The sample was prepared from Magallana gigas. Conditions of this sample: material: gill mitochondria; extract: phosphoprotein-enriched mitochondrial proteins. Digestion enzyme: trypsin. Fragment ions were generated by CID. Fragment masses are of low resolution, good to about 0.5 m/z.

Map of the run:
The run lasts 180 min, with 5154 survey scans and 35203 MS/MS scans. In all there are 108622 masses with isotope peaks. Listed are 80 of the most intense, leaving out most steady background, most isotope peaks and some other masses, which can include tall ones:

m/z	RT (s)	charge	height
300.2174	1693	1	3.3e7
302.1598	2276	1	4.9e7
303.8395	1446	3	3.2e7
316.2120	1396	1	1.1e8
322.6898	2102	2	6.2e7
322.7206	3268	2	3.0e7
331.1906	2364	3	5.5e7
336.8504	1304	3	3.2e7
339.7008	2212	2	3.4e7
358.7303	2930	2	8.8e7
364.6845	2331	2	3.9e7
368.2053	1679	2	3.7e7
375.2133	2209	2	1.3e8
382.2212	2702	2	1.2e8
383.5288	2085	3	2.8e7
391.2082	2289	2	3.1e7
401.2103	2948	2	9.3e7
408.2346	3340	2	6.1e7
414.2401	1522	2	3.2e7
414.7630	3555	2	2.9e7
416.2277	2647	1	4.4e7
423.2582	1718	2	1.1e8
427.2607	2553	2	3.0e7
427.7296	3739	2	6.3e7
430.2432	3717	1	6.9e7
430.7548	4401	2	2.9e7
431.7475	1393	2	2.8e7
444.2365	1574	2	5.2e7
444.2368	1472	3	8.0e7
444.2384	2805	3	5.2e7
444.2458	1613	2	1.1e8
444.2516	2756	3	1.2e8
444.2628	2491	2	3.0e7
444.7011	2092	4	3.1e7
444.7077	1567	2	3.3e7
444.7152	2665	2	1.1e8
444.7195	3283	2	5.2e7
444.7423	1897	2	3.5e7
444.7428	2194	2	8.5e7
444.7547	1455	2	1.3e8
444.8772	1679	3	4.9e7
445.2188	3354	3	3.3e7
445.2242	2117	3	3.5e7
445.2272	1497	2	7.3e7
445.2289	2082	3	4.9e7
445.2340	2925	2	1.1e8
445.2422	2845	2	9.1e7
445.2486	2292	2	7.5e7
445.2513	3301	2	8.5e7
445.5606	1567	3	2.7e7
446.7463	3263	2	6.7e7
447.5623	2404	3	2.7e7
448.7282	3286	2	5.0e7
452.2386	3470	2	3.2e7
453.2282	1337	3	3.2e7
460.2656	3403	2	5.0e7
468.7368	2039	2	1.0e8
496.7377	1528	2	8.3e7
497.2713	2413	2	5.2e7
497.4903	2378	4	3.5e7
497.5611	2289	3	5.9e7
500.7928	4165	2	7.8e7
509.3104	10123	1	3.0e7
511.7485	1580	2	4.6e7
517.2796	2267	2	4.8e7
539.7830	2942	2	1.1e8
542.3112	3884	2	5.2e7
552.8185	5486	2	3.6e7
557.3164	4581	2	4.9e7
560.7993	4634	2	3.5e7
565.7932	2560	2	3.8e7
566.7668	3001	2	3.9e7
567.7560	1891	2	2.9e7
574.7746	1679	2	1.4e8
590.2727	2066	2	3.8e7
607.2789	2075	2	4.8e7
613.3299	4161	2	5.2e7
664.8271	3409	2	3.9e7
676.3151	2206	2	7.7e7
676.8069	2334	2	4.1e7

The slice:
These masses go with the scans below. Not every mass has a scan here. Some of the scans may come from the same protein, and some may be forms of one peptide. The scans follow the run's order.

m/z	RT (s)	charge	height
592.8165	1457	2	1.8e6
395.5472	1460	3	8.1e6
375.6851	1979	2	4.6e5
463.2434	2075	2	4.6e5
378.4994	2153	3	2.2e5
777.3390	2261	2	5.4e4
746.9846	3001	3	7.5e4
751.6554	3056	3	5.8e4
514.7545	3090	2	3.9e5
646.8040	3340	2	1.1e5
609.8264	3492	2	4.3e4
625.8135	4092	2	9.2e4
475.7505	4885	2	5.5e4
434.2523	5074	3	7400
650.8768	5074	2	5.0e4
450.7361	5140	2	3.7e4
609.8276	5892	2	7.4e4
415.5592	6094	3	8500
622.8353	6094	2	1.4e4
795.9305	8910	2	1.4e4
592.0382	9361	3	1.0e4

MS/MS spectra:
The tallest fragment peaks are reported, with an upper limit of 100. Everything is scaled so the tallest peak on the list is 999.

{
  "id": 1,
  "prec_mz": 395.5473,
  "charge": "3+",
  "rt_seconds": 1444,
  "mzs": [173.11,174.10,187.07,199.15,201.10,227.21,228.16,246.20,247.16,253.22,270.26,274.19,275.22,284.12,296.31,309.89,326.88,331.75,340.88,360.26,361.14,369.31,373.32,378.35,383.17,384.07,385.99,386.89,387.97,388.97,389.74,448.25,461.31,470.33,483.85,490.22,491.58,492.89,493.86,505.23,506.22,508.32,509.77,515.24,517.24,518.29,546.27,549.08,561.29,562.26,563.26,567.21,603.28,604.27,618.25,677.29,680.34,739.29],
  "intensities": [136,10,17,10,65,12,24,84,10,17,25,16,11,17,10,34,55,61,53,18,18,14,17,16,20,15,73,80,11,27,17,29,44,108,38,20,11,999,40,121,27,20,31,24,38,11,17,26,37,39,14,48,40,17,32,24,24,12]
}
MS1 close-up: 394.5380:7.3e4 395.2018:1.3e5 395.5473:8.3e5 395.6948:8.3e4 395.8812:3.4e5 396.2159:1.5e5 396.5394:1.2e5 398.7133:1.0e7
Proposed sequence: SISHAALGSDVK
Confidence: 99%
Identified fragments:
* 173.11 = a2
* 201.10 = b2
* 228.16 = y2-H2O
* 246.20 = y2
* 309.89 = y6(2+)
* 448.25 = y4
* 470.33 = b10(2+)
* 492.89 = y10(2+)
* 505.23 = y5
* 506.22 = y5+i
* 567.21 = b6
* 618.25 = y6
* 680.34 = b7

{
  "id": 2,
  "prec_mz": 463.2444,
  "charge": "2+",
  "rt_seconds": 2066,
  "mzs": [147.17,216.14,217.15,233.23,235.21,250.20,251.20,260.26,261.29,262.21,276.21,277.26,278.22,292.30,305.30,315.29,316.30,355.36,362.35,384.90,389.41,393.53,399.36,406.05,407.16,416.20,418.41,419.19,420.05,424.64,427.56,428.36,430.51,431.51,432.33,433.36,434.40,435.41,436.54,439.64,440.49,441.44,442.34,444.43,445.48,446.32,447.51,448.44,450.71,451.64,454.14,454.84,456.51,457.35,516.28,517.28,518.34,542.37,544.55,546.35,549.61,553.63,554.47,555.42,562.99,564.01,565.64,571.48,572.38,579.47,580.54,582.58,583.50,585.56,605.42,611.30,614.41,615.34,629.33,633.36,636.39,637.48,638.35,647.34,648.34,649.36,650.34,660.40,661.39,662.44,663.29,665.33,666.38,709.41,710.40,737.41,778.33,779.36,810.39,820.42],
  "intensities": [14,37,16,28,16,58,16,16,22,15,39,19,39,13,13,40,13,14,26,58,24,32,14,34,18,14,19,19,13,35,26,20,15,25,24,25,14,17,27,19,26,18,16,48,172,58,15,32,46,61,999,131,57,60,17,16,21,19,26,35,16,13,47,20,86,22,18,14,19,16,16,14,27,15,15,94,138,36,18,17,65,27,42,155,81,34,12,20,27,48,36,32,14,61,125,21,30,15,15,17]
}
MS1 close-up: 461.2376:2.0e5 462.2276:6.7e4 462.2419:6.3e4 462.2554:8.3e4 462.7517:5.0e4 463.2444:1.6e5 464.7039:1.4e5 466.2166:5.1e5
Proposed sequence: NTFITAMK
Confidence: 55%
Identified fragments:
* 216.14 = b2
* 278.22 = y2
* 454.14 = prec-H2O(2+)
* 546.35 = y5-NH3
* 710.40 = y6

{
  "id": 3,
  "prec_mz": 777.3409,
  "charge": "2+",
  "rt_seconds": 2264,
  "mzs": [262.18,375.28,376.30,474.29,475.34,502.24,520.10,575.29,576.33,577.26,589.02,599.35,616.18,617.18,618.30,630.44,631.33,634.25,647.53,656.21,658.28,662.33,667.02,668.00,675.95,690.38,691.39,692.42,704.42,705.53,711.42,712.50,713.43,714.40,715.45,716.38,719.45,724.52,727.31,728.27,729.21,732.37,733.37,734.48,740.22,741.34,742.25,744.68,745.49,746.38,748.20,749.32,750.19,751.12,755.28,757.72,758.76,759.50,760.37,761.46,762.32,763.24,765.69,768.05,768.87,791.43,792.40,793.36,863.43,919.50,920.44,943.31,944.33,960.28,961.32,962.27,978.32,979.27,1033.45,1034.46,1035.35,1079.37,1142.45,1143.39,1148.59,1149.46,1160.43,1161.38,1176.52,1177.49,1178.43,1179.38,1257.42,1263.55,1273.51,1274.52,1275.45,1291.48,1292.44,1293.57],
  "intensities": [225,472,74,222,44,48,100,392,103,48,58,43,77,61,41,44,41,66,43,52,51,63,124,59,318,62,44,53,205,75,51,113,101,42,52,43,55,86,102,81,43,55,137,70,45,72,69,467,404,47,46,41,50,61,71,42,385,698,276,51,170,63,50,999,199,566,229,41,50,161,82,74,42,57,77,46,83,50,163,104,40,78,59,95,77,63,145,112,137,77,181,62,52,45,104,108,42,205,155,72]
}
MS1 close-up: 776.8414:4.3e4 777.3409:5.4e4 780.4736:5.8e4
Proposed sequence: SDSDDNQSETVISR isolated at M+1
Confidence: 99%
Identified fragments:
* 262.18 = y2
* 375.28 = y3
* 376.30 = y3+i
* 474.29 = y4
* 475.34 = y4+i
* 502.24 = b5-H2O
* 520.10 = b5
* 575.29 = y5
* 576.33 = y5+i
* 616.18 = b6-H2O
* 634.25 = b6
* 667.02 = y12-H2O(2+)
* 675.95 = y12(2+)
* 704.42 = y6
* 705.53 = y6+i
* 724.52 = y13-H2O(2+)
* 733.37 = y13(2+)
* 762.32 = b7
* 763.24 = b7+i
* 768.05 = prec-H2O(2+)
* 791.43 = y7
* 792.40 = y7+i
* 919.50 = y8
* 920.44 = y8+i
* 960.28 = b9-H2O
* 961.32 = b9-NH3
* 962.27 = b9-NH3+i
* 978.32 = b9
* 979.27 = b9+i
* 1033.45 = y9
* 1034.46 = y9+i
* 1079.37 = b10
* 1148.59 = y10
* 1149.46 = y10+i
* 1160.43 = b11-H2O
* 1178.43 = b11
* 1179.38 = b11+i
* 1273.51 = b12-H2O
* 1274.52 = b12-NH3
* 1275.45 = b12-NH3+i
* 1291.48 = b12
* 1292.44 = b12+i

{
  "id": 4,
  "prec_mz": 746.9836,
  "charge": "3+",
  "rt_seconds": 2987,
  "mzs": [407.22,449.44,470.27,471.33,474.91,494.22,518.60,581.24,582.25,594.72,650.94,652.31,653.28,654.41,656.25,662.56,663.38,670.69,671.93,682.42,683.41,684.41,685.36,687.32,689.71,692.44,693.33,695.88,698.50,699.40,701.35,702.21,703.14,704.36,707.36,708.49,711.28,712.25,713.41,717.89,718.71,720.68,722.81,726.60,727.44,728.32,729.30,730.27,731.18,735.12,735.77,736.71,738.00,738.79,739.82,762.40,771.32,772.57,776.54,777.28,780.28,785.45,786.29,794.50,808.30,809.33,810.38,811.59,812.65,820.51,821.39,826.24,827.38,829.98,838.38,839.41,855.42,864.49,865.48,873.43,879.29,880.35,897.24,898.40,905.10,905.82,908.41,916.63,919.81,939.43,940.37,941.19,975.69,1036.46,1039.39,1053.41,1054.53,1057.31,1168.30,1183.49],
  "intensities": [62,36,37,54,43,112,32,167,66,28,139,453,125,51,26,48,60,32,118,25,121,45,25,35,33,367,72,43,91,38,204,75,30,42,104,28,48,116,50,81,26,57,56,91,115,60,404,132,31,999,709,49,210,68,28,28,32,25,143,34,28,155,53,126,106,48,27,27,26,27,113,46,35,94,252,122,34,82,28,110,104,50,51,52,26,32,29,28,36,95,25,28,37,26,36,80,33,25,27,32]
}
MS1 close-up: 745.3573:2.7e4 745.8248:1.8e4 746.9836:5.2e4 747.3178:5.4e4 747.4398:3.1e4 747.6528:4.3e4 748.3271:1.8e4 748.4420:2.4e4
Proposed sequence: EC[Carbamidomethyl]DNHGIAC[Carbamidomethyl]ENTSVASSPYK
Confidence: 99%
Identified fragments:
* 407.22 = y3
* 494.22 = y4
* 581.24 = y5
* 582.25 = y5+i
* 650.94 = b11(2+) or y18(3+)
* 652.31 = y6
* 653.28 = y6+i
* 656.25 = b5
* 671.93 = y12(2+)
* 692.44 = b12-H2O(2+)
* 701.35 = b12(2+)
* 707.36 = y13(2+)
* 735.77 = b13-H2O(2+)
* 785.45 = b14-H2O(2+)
* 794.50 = b14(2+)
* 808.30 = b7-H2O
* 826.24 = b7
* 829.98 = b15(2+)
* 838.38 = y8
* 839.41 = y8+i
* 864.49 = b16-H2O(2+)
* 873.43 = b16(2+)
* 879.29 = b8-H2O
* 897.24 = b8
* 939.43 = y9
* 940.37 = y9+i
* 1053.41 = y10
* 1054.53 = y10+i
* 1057.31 = b9

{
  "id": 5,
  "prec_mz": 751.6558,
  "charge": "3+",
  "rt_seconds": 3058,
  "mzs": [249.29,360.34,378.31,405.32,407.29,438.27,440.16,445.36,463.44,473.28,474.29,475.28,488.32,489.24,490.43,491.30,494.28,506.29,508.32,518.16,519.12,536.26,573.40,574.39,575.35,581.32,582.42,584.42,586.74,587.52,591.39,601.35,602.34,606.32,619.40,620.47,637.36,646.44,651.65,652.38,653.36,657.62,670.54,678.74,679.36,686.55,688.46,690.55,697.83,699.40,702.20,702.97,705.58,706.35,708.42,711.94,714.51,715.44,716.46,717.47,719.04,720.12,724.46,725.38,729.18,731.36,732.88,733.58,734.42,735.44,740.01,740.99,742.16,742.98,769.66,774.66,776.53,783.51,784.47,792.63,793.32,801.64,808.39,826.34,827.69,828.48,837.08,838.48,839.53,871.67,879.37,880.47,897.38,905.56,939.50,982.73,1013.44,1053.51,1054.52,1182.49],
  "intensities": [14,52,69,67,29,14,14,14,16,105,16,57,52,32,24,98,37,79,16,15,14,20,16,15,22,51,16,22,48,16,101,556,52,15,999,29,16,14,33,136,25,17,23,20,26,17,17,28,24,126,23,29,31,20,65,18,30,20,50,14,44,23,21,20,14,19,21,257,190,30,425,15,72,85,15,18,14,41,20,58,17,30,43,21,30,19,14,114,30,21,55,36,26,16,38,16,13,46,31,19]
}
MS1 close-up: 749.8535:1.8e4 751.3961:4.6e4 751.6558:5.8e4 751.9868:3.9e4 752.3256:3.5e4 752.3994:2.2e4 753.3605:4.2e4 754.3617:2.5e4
Against scan 4, this peptide measures about 14.02 Da heavier. Shared peaks include that scan's b7, b8, y3, y4, y5, y6, y8 and y9. Shifted by that mass, divided by the ion's charge: scan 4's b12(2+) to 708.42, y13(2+) to 714.51.
Proposed sequence: EC[Carbamidomethyl]DNHGIAC[Propionamide]ENTSVASSPYK
Confidence: 75%
Identified fragments:
* 407.29 = y3
* 491.30 = a4
* 494.28 = y4
* 581.32 = y5
* 582.42 = y5+i
* 652.38 = y6
* 653.36 = y6+i
* 699.40 = b12-H2O(2+)
* 708.42 = b12(2+)
* 714.51 = y13(2+)
* 733.58 = y7-H2O
* 742.98 = b13-H2O(2+)
* 808.39 = b7-H2O
* 826.34 = b7
* 838.48 = y8
* 839.53 = y8+i
* 879.37 = b8-H2O
* 897.38 = b8
* 939.50 = y9

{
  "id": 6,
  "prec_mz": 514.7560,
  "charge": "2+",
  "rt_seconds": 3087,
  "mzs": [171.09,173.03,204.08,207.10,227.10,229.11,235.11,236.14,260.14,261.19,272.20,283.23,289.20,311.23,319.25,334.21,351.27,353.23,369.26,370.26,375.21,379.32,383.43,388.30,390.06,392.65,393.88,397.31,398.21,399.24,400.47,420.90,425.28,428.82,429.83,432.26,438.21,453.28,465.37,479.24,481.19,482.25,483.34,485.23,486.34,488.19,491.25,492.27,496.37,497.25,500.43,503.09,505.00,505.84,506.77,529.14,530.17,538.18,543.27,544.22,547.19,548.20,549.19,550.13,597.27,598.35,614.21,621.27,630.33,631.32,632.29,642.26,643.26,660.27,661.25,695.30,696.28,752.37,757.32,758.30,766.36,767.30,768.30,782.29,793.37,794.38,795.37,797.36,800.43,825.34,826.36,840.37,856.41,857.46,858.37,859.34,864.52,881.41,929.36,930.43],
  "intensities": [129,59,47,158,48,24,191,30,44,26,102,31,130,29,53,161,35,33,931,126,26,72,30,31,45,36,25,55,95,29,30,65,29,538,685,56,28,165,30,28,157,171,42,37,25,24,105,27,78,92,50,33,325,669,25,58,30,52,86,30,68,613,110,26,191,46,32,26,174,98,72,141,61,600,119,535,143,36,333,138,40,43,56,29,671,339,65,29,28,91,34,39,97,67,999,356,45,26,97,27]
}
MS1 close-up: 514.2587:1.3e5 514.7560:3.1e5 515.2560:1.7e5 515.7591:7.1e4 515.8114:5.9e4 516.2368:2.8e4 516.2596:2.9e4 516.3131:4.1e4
Proposed sequence: VAYFGTADGK
Confidence: 99%
Identified fragments:
* 171.09 = b2
* 204.08 = y2
* 319.25 = y3
* 334.21 = b3
* 429.83 = y8(2+)
* 453.28 = a4
* 481.19 = b4
* 491.25 = y5
* 492.27 = y5+i
* 505.84 = prec-H2O(2+)
* 538.18 = b5
* 548.20 = y6
* 549.19 = y6+i
* 621.27 = b6-H2O
* 695.30 = y7
* 696.28 = y7+i
* 825.34 = b8
* 826.36 = b8+i
* 840.37 = y8-H2O
* 858.37 = y8
* 859.34 = y8+i
* 929.36 = y9
* 930.43 = y9+i

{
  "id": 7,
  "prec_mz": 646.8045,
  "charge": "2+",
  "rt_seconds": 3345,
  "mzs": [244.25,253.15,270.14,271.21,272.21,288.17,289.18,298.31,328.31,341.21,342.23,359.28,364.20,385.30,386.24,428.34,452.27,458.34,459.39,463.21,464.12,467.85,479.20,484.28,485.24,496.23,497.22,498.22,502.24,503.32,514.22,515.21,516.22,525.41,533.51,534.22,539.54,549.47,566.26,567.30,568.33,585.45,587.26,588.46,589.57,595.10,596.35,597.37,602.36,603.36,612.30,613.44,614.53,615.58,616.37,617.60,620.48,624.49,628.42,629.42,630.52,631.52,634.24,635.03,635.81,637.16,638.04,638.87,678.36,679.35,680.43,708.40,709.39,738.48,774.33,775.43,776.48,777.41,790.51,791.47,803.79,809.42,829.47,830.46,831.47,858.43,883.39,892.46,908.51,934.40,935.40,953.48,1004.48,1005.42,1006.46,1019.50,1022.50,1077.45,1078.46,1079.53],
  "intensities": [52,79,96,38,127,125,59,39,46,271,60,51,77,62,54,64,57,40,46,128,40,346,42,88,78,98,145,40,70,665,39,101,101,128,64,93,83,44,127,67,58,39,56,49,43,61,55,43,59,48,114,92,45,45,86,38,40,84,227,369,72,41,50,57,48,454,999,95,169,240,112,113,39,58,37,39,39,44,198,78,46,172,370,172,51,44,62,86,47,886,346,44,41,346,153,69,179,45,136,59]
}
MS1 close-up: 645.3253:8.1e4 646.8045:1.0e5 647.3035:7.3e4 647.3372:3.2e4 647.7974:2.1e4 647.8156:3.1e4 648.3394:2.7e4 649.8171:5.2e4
Proposed sequence: WTAPEAANYNR
Confidence: 99%
Identified fragments:
* 270.14 = b2-H2O
* 288.17 = b2
* 341.21 = b3-H2O
* 359.28 = b3
* 452.27 = y3
* 467.85 = y8(2+)
* 503.32 = y9(2+)
* 566.26 = y4
* 637.16 = y5
* 638.04 = prec-H2O(2+)
* 708.40 = y6
* 934.40 = y8
* 935.40 = y8+i
* 1004.48 = b9
* 1005.42 = y9
* 1006.46 = y9+i

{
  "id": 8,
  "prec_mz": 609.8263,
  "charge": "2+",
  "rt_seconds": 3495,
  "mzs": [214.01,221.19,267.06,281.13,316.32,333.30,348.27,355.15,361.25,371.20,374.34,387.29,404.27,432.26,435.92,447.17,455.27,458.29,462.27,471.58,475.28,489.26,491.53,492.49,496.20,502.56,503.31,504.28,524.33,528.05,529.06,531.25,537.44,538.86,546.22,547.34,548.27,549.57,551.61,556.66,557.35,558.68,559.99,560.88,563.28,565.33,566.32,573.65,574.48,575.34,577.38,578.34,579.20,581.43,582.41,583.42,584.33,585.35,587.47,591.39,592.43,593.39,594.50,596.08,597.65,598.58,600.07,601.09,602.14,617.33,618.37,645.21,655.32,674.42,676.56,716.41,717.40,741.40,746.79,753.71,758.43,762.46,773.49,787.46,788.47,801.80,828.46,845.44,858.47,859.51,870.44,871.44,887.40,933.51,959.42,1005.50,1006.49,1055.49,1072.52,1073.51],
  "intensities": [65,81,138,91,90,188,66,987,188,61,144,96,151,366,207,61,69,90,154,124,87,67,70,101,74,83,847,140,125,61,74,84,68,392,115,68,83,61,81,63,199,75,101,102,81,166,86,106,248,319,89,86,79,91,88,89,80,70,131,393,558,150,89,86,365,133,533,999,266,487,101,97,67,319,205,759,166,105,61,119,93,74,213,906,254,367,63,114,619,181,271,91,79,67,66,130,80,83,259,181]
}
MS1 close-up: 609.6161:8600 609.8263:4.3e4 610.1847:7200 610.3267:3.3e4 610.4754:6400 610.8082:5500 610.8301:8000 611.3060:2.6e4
Proposed sequence: AAAFAAVNENIK
Confidence: 99%
Identified fragments:
* 214.01 = b3
* 333.30 = a4
* 361.25 = b4
* 374.34 = y3
* 404.27 = a5
* 432.26 = b5
* 503.31 = y4 or b6
* 538.86 = y10(2+)
* 574.48 = y11(2+)
* 601.09 = prec-H2O(2+)
* 617.33 = y5
* 618.37 = y5+i
* 716.41 = y6
* 717.40 = y6+i
* 787.46 = y7
* 788.47 = y7+i
* 828.46 = b9-NH3
* 845.44 = b9
* 858.47 = y8
* 859.51 = y8+i
* 959.42 = b10
* 1005.50 = y9
* 1006.49 = y9+i
* 1055.49 = b11-NH3
* 1072.52 = b11
* 1073.51 = b11+i

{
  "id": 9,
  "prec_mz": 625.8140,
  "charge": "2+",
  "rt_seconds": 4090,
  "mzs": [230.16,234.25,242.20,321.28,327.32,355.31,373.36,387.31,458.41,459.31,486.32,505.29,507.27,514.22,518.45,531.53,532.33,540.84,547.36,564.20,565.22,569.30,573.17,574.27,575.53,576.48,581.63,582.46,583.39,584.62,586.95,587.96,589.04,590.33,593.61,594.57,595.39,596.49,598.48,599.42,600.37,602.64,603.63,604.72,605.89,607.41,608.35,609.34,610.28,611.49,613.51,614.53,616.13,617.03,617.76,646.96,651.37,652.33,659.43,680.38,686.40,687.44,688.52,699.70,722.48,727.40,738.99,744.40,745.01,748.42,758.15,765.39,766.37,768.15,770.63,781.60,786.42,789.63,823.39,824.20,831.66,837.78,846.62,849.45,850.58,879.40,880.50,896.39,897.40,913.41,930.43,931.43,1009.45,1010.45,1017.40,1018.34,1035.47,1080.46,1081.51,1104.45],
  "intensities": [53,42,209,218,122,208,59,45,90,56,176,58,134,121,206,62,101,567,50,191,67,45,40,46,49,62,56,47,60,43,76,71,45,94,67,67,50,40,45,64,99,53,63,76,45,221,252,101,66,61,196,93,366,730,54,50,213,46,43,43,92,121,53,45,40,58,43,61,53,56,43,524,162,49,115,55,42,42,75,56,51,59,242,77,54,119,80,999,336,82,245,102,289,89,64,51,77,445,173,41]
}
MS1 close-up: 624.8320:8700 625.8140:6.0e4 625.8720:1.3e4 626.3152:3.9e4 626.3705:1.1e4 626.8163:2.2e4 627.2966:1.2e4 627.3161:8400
Proposed sequence: AVAIMNSGWSSK
Confidence: 99%
Identified fragments:
* 234.25 = y2
* 242.20 = b3
* 321.28 = y3
* 327.32 = a4
* 355.31 = b4
* 458.41 = a5
* 486.32 = b5
* 507.27 = y4
* 540.84 = y10(2+)
* 547.36 = y5-NH3
* 564.20 = y5
* 565.22 = y5+i
* 583.39 = b6-NH3
* 590.33 = y11(2+)
* 600.37 = b6
* 617.03 = prec-H2O(2+)
* 651.37 = y6
* 652.33 = y6+i
* 659.43 = a7
* 687.44 = b7
* 688.52 = b7+i
* 727.40 = b8-NH3
* 744.40 = b8
* 765.39 = y7
* 766.37 = y7+i
* 879.40 = y8-NH3
* 880.50 = y8-NH3+i
* 896.39 = y8
* 897.40 = y8+i
* 913.41 = b9-NH3
* 930.43 = b9
* 931.43 = b9+i
* 1009.45 = y9
* 1010.45 = y9+i
* 1080.46 = y10
* 1081.51 = y10+i
* 1104.45 = b11

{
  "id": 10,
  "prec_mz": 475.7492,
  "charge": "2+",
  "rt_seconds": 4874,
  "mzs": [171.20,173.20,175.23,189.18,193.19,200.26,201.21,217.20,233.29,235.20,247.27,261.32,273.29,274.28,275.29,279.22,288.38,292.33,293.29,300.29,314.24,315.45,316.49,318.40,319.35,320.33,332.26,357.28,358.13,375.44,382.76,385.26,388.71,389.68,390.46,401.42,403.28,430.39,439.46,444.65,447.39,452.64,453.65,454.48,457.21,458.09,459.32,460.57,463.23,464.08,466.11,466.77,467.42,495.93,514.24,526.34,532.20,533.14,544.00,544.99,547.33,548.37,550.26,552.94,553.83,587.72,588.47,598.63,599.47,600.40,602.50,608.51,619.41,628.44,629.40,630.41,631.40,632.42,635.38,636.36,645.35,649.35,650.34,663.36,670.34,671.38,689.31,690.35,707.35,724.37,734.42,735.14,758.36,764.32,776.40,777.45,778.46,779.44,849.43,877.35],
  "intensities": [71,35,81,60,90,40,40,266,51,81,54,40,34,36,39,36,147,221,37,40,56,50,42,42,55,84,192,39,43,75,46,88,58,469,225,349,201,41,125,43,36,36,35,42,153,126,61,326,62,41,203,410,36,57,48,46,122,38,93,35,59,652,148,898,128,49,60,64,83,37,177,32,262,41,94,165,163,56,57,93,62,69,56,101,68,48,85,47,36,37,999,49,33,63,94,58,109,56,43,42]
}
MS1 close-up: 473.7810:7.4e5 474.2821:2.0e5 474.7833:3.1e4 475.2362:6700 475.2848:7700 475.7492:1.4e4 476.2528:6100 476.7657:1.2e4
Proposed sequence: TDDAFLLR
Confidence: 99%
Identified fragments:
* 175.23 = y1
* 189.18 = a2
* 217.20 = b2
* 288.38 = y2
* 314.24 = b3-H2O
* 332.26 = b3
* 385.26 = b4-H2O
* 401.42 = y3
* 403.28 = b4
* 466.77 = prec-H2O(2+)
* 532.20 = b5-H2O
* 533.14 = b5-H2O+i
* 548.37 = y4
* 550.26 = b5
* 602.50 = y5-NH3
* 619.41 = y5
* 645.35 = b6-H2O
* 663.36 = b6
* 734.42 = y6
* 776.40 = b7
* 777.45 = b7+i

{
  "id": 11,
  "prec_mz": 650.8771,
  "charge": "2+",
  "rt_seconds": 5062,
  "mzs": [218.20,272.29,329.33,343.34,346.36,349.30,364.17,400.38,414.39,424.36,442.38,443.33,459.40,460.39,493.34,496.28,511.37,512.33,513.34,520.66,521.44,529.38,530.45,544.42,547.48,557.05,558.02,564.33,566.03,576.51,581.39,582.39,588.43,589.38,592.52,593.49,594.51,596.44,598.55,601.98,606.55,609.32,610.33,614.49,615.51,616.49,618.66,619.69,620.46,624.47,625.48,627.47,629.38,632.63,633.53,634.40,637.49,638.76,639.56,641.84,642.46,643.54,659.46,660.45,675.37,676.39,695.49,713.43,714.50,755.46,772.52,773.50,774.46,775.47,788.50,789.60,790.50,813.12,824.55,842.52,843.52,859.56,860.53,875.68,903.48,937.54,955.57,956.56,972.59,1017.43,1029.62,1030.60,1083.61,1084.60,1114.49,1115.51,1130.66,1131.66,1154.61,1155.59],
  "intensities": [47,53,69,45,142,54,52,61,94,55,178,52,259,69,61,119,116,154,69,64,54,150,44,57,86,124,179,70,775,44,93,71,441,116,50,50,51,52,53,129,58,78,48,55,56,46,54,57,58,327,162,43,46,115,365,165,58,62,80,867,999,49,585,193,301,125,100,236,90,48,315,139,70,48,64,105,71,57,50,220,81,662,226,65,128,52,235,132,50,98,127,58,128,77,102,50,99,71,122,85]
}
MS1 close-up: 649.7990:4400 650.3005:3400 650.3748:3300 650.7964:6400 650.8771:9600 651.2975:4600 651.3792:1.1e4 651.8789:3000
Proposed sequence: AVTGLSLAEIQAK
Confidence: 99%
Identified fragments:
* 218.20 = y2
* 272.29 = b3
* 346.36 = y3
* 414.39 = a5
* 424.36 = b5-H2O
* 442.38 = b5
* 443.33 = b5+i
* 459.40 = y4
* 460.39 = y4+i
* 511.37 = b6-H2O
* 529.38 = b6
* 530.45 = b6+i
* 557.05 = y11-H2O(2+)
* 566.03 = y11(2+)
* 588.43 = y5
* 589.38 = y5+i
* 614.49 = a7
* 624.47 = b7-H2O
* 625.48 = b7-H2O+i
* 641.84 = prec-H2O(2+)
* 659.46 = y6
* 660.45 = y6+i
* 695.49 = b8-H2O
* 713.43 = b8
* 714.50 = b8+i
* 755.46 = y7-NH3
* 772.52 = y7
* 773.50 = y7+i
* 824.55 = b9-H2O
* 842.52 = b9
* 843.52 = b9+i
* 859.56 = y8
* 860.53 = y8+i
* 937.54 = b10-H2O
* 955.57 = b10
* 956.56 = b10+i
* 972.59 = y9
* 1029.62 = y10
* 1030.60 = y10+i
* 1083.61 = b11
* 1084.60 = b11+i
* 1130.66 = y11
* 1131.66 = y11+i
* 1154.61 = b12
* 1155.59 = b12+i

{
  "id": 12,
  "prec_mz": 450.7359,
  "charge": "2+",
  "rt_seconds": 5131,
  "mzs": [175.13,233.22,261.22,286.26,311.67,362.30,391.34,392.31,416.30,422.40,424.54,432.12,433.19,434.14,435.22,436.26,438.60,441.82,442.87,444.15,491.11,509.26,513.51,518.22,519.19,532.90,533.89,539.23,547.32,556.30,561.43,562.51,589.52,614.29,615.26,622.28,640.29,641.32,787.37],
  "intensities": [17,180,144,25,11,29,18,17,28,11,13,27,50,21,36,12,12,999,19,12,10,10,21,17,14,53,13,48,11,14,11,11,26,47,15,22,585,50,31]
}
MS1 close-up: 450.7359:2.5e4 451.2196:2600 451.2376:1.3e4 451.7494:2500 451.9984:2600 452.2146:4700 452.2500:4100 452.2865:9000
Proposed sequence: LFTFMNK
Confidence: 99%
Identified fragments:
* 233.22 = a2
* 261.22 = y2 or b2
* 362.30 = b3
* 441.82 = prec-H2O(2+)
* 539.23 = y4
* 640.29 = y5
* 641.32 = y5+i
* 787.37 = y6

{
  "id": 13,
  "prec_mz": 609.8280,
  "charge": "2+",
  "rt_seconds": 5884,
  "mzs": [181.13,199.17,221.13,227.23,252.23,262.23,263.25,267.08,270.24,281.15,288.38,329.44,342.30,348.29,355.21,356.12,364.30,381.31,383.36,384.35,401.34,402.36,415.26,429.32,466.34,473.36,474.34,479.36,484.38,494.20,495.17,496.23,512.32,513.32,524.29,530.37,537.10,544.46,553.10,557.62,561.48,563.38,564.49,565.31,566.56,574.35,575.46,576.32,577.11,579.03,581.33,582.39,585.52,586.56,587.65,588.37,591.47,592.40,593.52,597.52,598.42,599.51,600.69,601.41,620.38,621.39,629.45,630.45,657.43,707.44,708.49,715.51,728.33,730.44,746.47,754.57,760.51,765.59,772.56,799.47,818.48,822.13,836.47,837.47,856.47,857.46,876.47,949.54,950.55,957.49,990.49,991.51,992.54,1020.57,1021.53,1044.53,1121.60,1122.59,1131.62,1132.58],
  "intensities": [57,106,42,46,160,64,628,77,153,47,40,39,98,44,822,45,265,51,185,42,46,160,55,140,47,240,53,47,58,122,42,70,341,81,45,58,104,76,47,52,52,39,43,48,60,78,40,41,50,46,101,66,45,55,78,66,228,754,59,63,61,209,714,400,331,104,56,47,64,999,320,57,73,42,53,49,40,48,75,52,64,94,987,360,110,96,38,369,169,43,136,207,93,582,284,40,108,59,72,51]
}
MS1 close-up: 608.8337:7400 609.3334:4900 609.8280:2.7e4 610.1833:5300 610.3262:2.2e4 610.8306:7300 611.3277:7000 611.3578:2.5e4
Proposed sequence: PTALESFANLR
Confidence: 99%
Identified fragments:
* 181.13 = b2-H2O
* 199.17 = b2
* 252.23 = b3-H2O
* 270.24 = b3
* 288.38 = y2
* 383.36 = b4
* 402.36 = y3
* 473.36 = y4
* 474.34 = y4+i
* 484.38 = a5
* 512.32 = b5
* 513.32 = b5+i
* 581.33 = b6-H2O
* 600.69 = prec-H2O(2+)
* 620.38 = y5
* 621.39 = y5+i
* 707.44 = y6
* 708.49 = y6+i
* 728.33 = b7-H2O
* 746.47 = b7
* 799.47 = b8-H2O
* 818.48 = y7-H2O
* 836.47 = y7
* 837.47 = y7+i
* 949.54 = y8
* 950.55 = y8+i
* 1020.57 = y9
* 1021.53 = y9+i
* 1044.53 = b10
* 1121.60 = y10
* 1122.59 = y10+i

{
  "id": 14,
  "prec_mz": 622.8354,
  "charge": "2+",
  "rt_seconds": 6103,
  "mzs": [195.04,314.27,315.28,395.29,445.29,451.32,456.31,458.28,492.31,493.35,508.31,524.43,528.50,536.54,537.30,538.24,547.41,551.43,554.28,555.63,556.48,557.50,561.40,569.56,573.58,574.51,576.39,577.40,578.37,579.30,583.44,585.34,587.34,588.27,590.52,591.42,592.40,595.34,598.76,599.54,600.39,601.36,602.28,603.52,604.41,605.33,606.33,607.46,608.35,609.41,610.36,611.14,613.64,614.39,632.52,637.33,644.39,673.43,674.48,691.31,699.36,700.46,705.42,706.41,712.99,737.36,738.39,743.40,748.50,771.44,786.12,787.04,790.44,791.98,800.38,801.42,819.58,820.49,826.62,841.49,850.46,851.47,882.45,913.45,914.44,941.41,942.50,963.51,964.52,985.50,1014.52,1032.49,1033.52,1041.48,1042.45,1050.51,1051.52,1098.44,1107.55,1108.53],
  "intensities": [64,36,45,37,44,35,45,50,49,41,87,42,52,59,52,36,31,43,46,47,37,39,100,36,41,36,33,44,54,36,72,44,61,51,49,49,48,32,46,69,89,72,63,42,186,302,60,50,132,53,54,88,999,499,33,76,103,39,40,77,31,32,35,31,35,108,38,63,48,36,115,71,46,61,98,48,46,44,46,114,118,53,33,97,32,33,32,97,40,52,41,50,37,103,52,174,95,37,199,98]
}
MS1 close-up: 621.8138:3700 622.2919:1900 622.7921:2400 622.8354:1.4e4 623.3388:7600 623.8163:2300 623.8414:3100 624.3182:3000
Proposed sequence: HGSLLEYLQGK
Confidence: 99%
Identified fragments:
* 195.04 = b2
* 445.29 = y4
* 508.31 = b5
* 608.35 = y5
* 609.41 = y5+i
* 613.64 = prec-H2O(2+)
* 637.33 = b6
* 737.36 = y6
* 738.39 = y6+i
* 800.38 = b7
* 801.42 = b7+i
* 850.46 = y7
* 851.47 = y7+i
* 913.45 = b8
* 914.44 = b8+i
* 963.51 = y8
* 964.52 = y8+i
* 1041.48 = b9
* 1042.45 = b9+i
* 1050.51 = y9
* 1051.52 = y9+i
* 1098.44 = b10
* 1107.55 = y10
* 1108.53 = y10+i

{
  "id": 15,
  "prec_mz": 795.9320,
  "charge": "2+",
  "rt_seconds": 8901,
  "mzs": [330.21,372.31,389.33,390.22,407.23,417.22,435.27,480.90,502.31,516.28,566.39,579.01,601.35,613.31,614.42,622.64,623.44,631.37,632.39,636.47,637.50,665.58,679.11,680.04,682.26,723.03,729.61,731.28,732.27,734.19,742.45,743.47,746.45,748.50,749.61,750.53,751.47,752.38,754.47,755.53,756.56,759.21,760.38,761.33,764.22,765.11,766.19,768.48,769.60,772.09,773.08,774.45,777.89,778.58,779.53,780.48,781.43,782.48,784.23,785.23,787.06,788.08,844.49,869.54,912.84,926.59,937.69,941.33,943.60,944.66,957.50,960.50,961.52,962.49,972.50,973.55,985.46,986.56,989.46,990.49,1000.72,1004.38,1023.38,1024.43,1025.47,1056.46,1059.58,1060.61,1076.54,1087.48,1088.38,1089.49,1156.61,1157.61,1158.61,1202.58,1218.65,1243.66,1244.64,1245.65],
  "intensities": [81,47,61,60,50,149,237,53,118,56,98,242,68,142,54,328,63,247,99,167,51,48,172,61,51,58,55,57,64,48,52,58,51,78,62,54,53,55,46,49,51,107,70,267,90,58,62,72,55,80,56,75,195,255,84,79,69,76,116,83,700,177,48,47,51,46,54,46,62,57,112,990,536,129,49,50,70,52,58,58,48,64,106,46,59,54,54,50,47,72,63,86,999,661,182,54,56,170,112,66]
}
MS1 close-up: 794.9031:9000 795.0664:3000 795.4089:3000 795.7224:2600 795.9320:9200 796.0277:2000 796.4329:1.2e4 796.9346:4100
Proposed sequence: FSLSPVPDFVLNQK
Confidence: 99%
Identified fragments:
* 330.21 = b3-H2O
* 389.33 = y3
* 407.23 = a4
* 417.22 = b4-H2O
* 435.27 = b4
* 502.31 = y4
* 579.01 = y10(2+)
* 601.35 = y5
* 613.31 = b6-H2O
* 614.42 = b6-H2O+i
* 622.64 = y11(2+)
* 631.37 = b6
* 632.39 = b6+i
* 679.11 = y12(2+)
* 748.50 = y6
* 787.06 = prec-H2O(2+)
* 960.50 = y8
* 961.52 = y8+i
* 972.50 = b9-H2O
* 1059.58 = y9
* 1089.49 = b10
* 1156.61 = y10
* 1157.61 = y10+i
* 1202.58 = b11
* 1243.66 = y11
* 1244.64 = y11+i

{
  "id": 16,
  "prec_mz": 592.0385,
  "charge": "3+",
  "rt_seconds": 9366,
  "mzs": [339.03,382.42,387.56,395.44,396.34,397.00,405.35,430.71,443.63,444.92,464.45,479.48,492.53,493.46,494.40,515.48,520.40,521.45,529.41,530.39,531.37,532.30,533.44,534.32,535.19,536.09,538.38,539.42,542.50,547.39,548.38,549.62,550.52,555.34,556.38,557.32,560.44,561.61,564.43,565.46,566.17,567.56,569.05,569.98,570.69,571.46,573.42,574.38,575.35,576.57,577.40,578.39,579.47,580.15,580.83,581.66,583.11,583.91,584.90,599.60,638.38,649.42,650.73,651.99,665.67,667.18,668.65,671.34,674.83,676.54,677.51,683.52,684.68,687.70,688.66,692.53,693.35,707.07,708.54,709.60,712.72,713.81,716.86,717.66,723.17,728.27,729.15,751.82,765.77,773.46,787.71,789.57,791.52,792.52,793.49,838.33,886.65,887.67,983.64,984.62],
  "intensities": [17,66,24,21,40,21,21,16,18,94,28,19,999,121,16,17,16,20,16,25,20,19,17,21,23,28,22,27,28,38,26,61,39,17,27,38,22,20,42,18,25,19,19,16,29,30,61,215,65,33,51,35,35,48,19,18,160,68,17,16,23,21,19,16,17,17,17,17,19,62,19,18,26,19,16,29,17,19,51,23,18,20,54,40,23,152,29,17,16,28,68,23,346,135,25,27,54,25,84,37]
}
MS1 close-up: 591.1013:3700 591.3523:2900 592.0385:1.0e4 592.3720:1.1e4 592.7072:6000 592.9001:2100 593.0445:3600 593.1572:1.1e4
Proposed sequence: VTQLHIVPPIVLFLGK
Confidence: 99%
Identified fragments:
* 444.92 = b8(2+)
* 492.53 = y9(2+)
* 577.40 = y5
* 676.54 = y6
* 677.51 = y6+i
* 692.53 = b6
* 693.35 = b6+i
* 773.46 = b7-H2O
* 789.57 = y7
* 791.52 = b7
* 792.52 = b7+i
* 886.65 = y8
* 887.67 = y8+i
* 983.64 = y9
* 984.62 = y9+i

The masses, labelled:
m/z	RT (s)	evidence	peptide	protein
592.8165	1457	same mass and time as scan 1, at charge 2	SISHAALGSDVK	UspA domain-containing protein (K1P878)
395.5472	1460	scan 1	SISHAALGSDVK	UspA domain-containing protein (K1P878)
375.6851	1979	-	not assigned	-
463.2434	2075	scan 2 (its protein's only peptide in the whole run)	NTFITAMK (uncertain)	Uncharacterized protein (K1R8X2), if the peptide is right (rests on one peptide)
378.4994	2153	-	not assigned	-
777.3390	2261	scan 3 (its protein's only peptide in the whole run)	SDSDDNQSETVISR isolated at M+1	UBX domain-containing protein 1 (K1QYD0) (rests on one peptide)
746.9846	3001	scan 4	EC[Carbamidomethyl]DNHGIAC[Carbamidomethyl]ENTSVASSPYK	Inorganic pyrophosphatase (K1Q3F4)
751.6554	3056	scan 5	EC[Carbamidomethyl]DNHGIAC[Propionamide]ENTSVASSPYK (uncertain)	Inorganic pyrophosphatase (K1Q3F4), if the peptide is right
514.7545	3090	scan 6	VAYFGTADGK	ribose-5-phosphate isomerase (A0A8W8KSF1)
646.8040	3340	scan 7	WTAPEAANYNR	Tyrosine-protein kinase (K1Q9U0)
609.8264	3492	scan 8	AAAFAAVNENIK	ribose-5-phosphate isomerase (A0A8W8KSF1)
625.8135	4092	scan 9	AVAIMNSGWSSK	Uncharacterized protein (K1QML4)
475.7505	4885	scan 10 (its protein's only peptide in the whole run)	TDDAFLLR	CRAL-TRIO domain-containing protein (A0A8W8NC40) (rests on one peptide)
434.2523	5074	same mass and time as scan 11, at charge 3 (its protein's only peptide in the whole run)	AVTGLSLAEIQAK	rpl24 (rests on one peptide)
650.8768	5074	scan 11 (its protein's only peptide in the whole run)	AVTGLSLAEIQAK	rpl24 (rests on one peptide)
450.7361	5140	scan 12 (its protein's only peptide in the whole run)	LFTFMNK	Dienelactone hydrolase domain-containing protein (K1QBP2) (rests on one peptide)
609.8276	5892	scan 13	PTALESFANLR	NADH dehydrogenase [ubiquinone] 1 alpha subcomplex subunit 12 (K1QUC2)
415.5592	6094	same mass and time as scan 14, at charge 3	HGSLLEYLQGK	Tyrosine-protein kinase (K1Q9U0)
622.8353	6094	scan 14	HGSLLEYLQGK	Tyrosine-protein kinase (K1Q9U0)
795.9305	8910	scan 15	FSLSPVPDFVLNQK	GPI transamidase component PIG-T (A0A8W8JR48)
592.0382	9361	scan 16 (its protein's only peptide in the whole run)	VTQLHIVPPIVLFLGK	Luciferin 4-monooxygenase (A0A8W8HRT3) (rests on one peptide)

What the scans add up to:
- Scans 6 and 8: 2 peptides of ribose-5-phosphate isomerase (A0A8W8KSF1, Magallana gigas). These scans cover residues 41-52 and 251-260 of its 271 residues.
- Scans 7 and 14: 2 peptides of Tyrosine-protein kinase (CGI_10014574, K1Q9U0, Magallana gigas). These scans cover residues 336-346 and 420-430 of its 526 residues.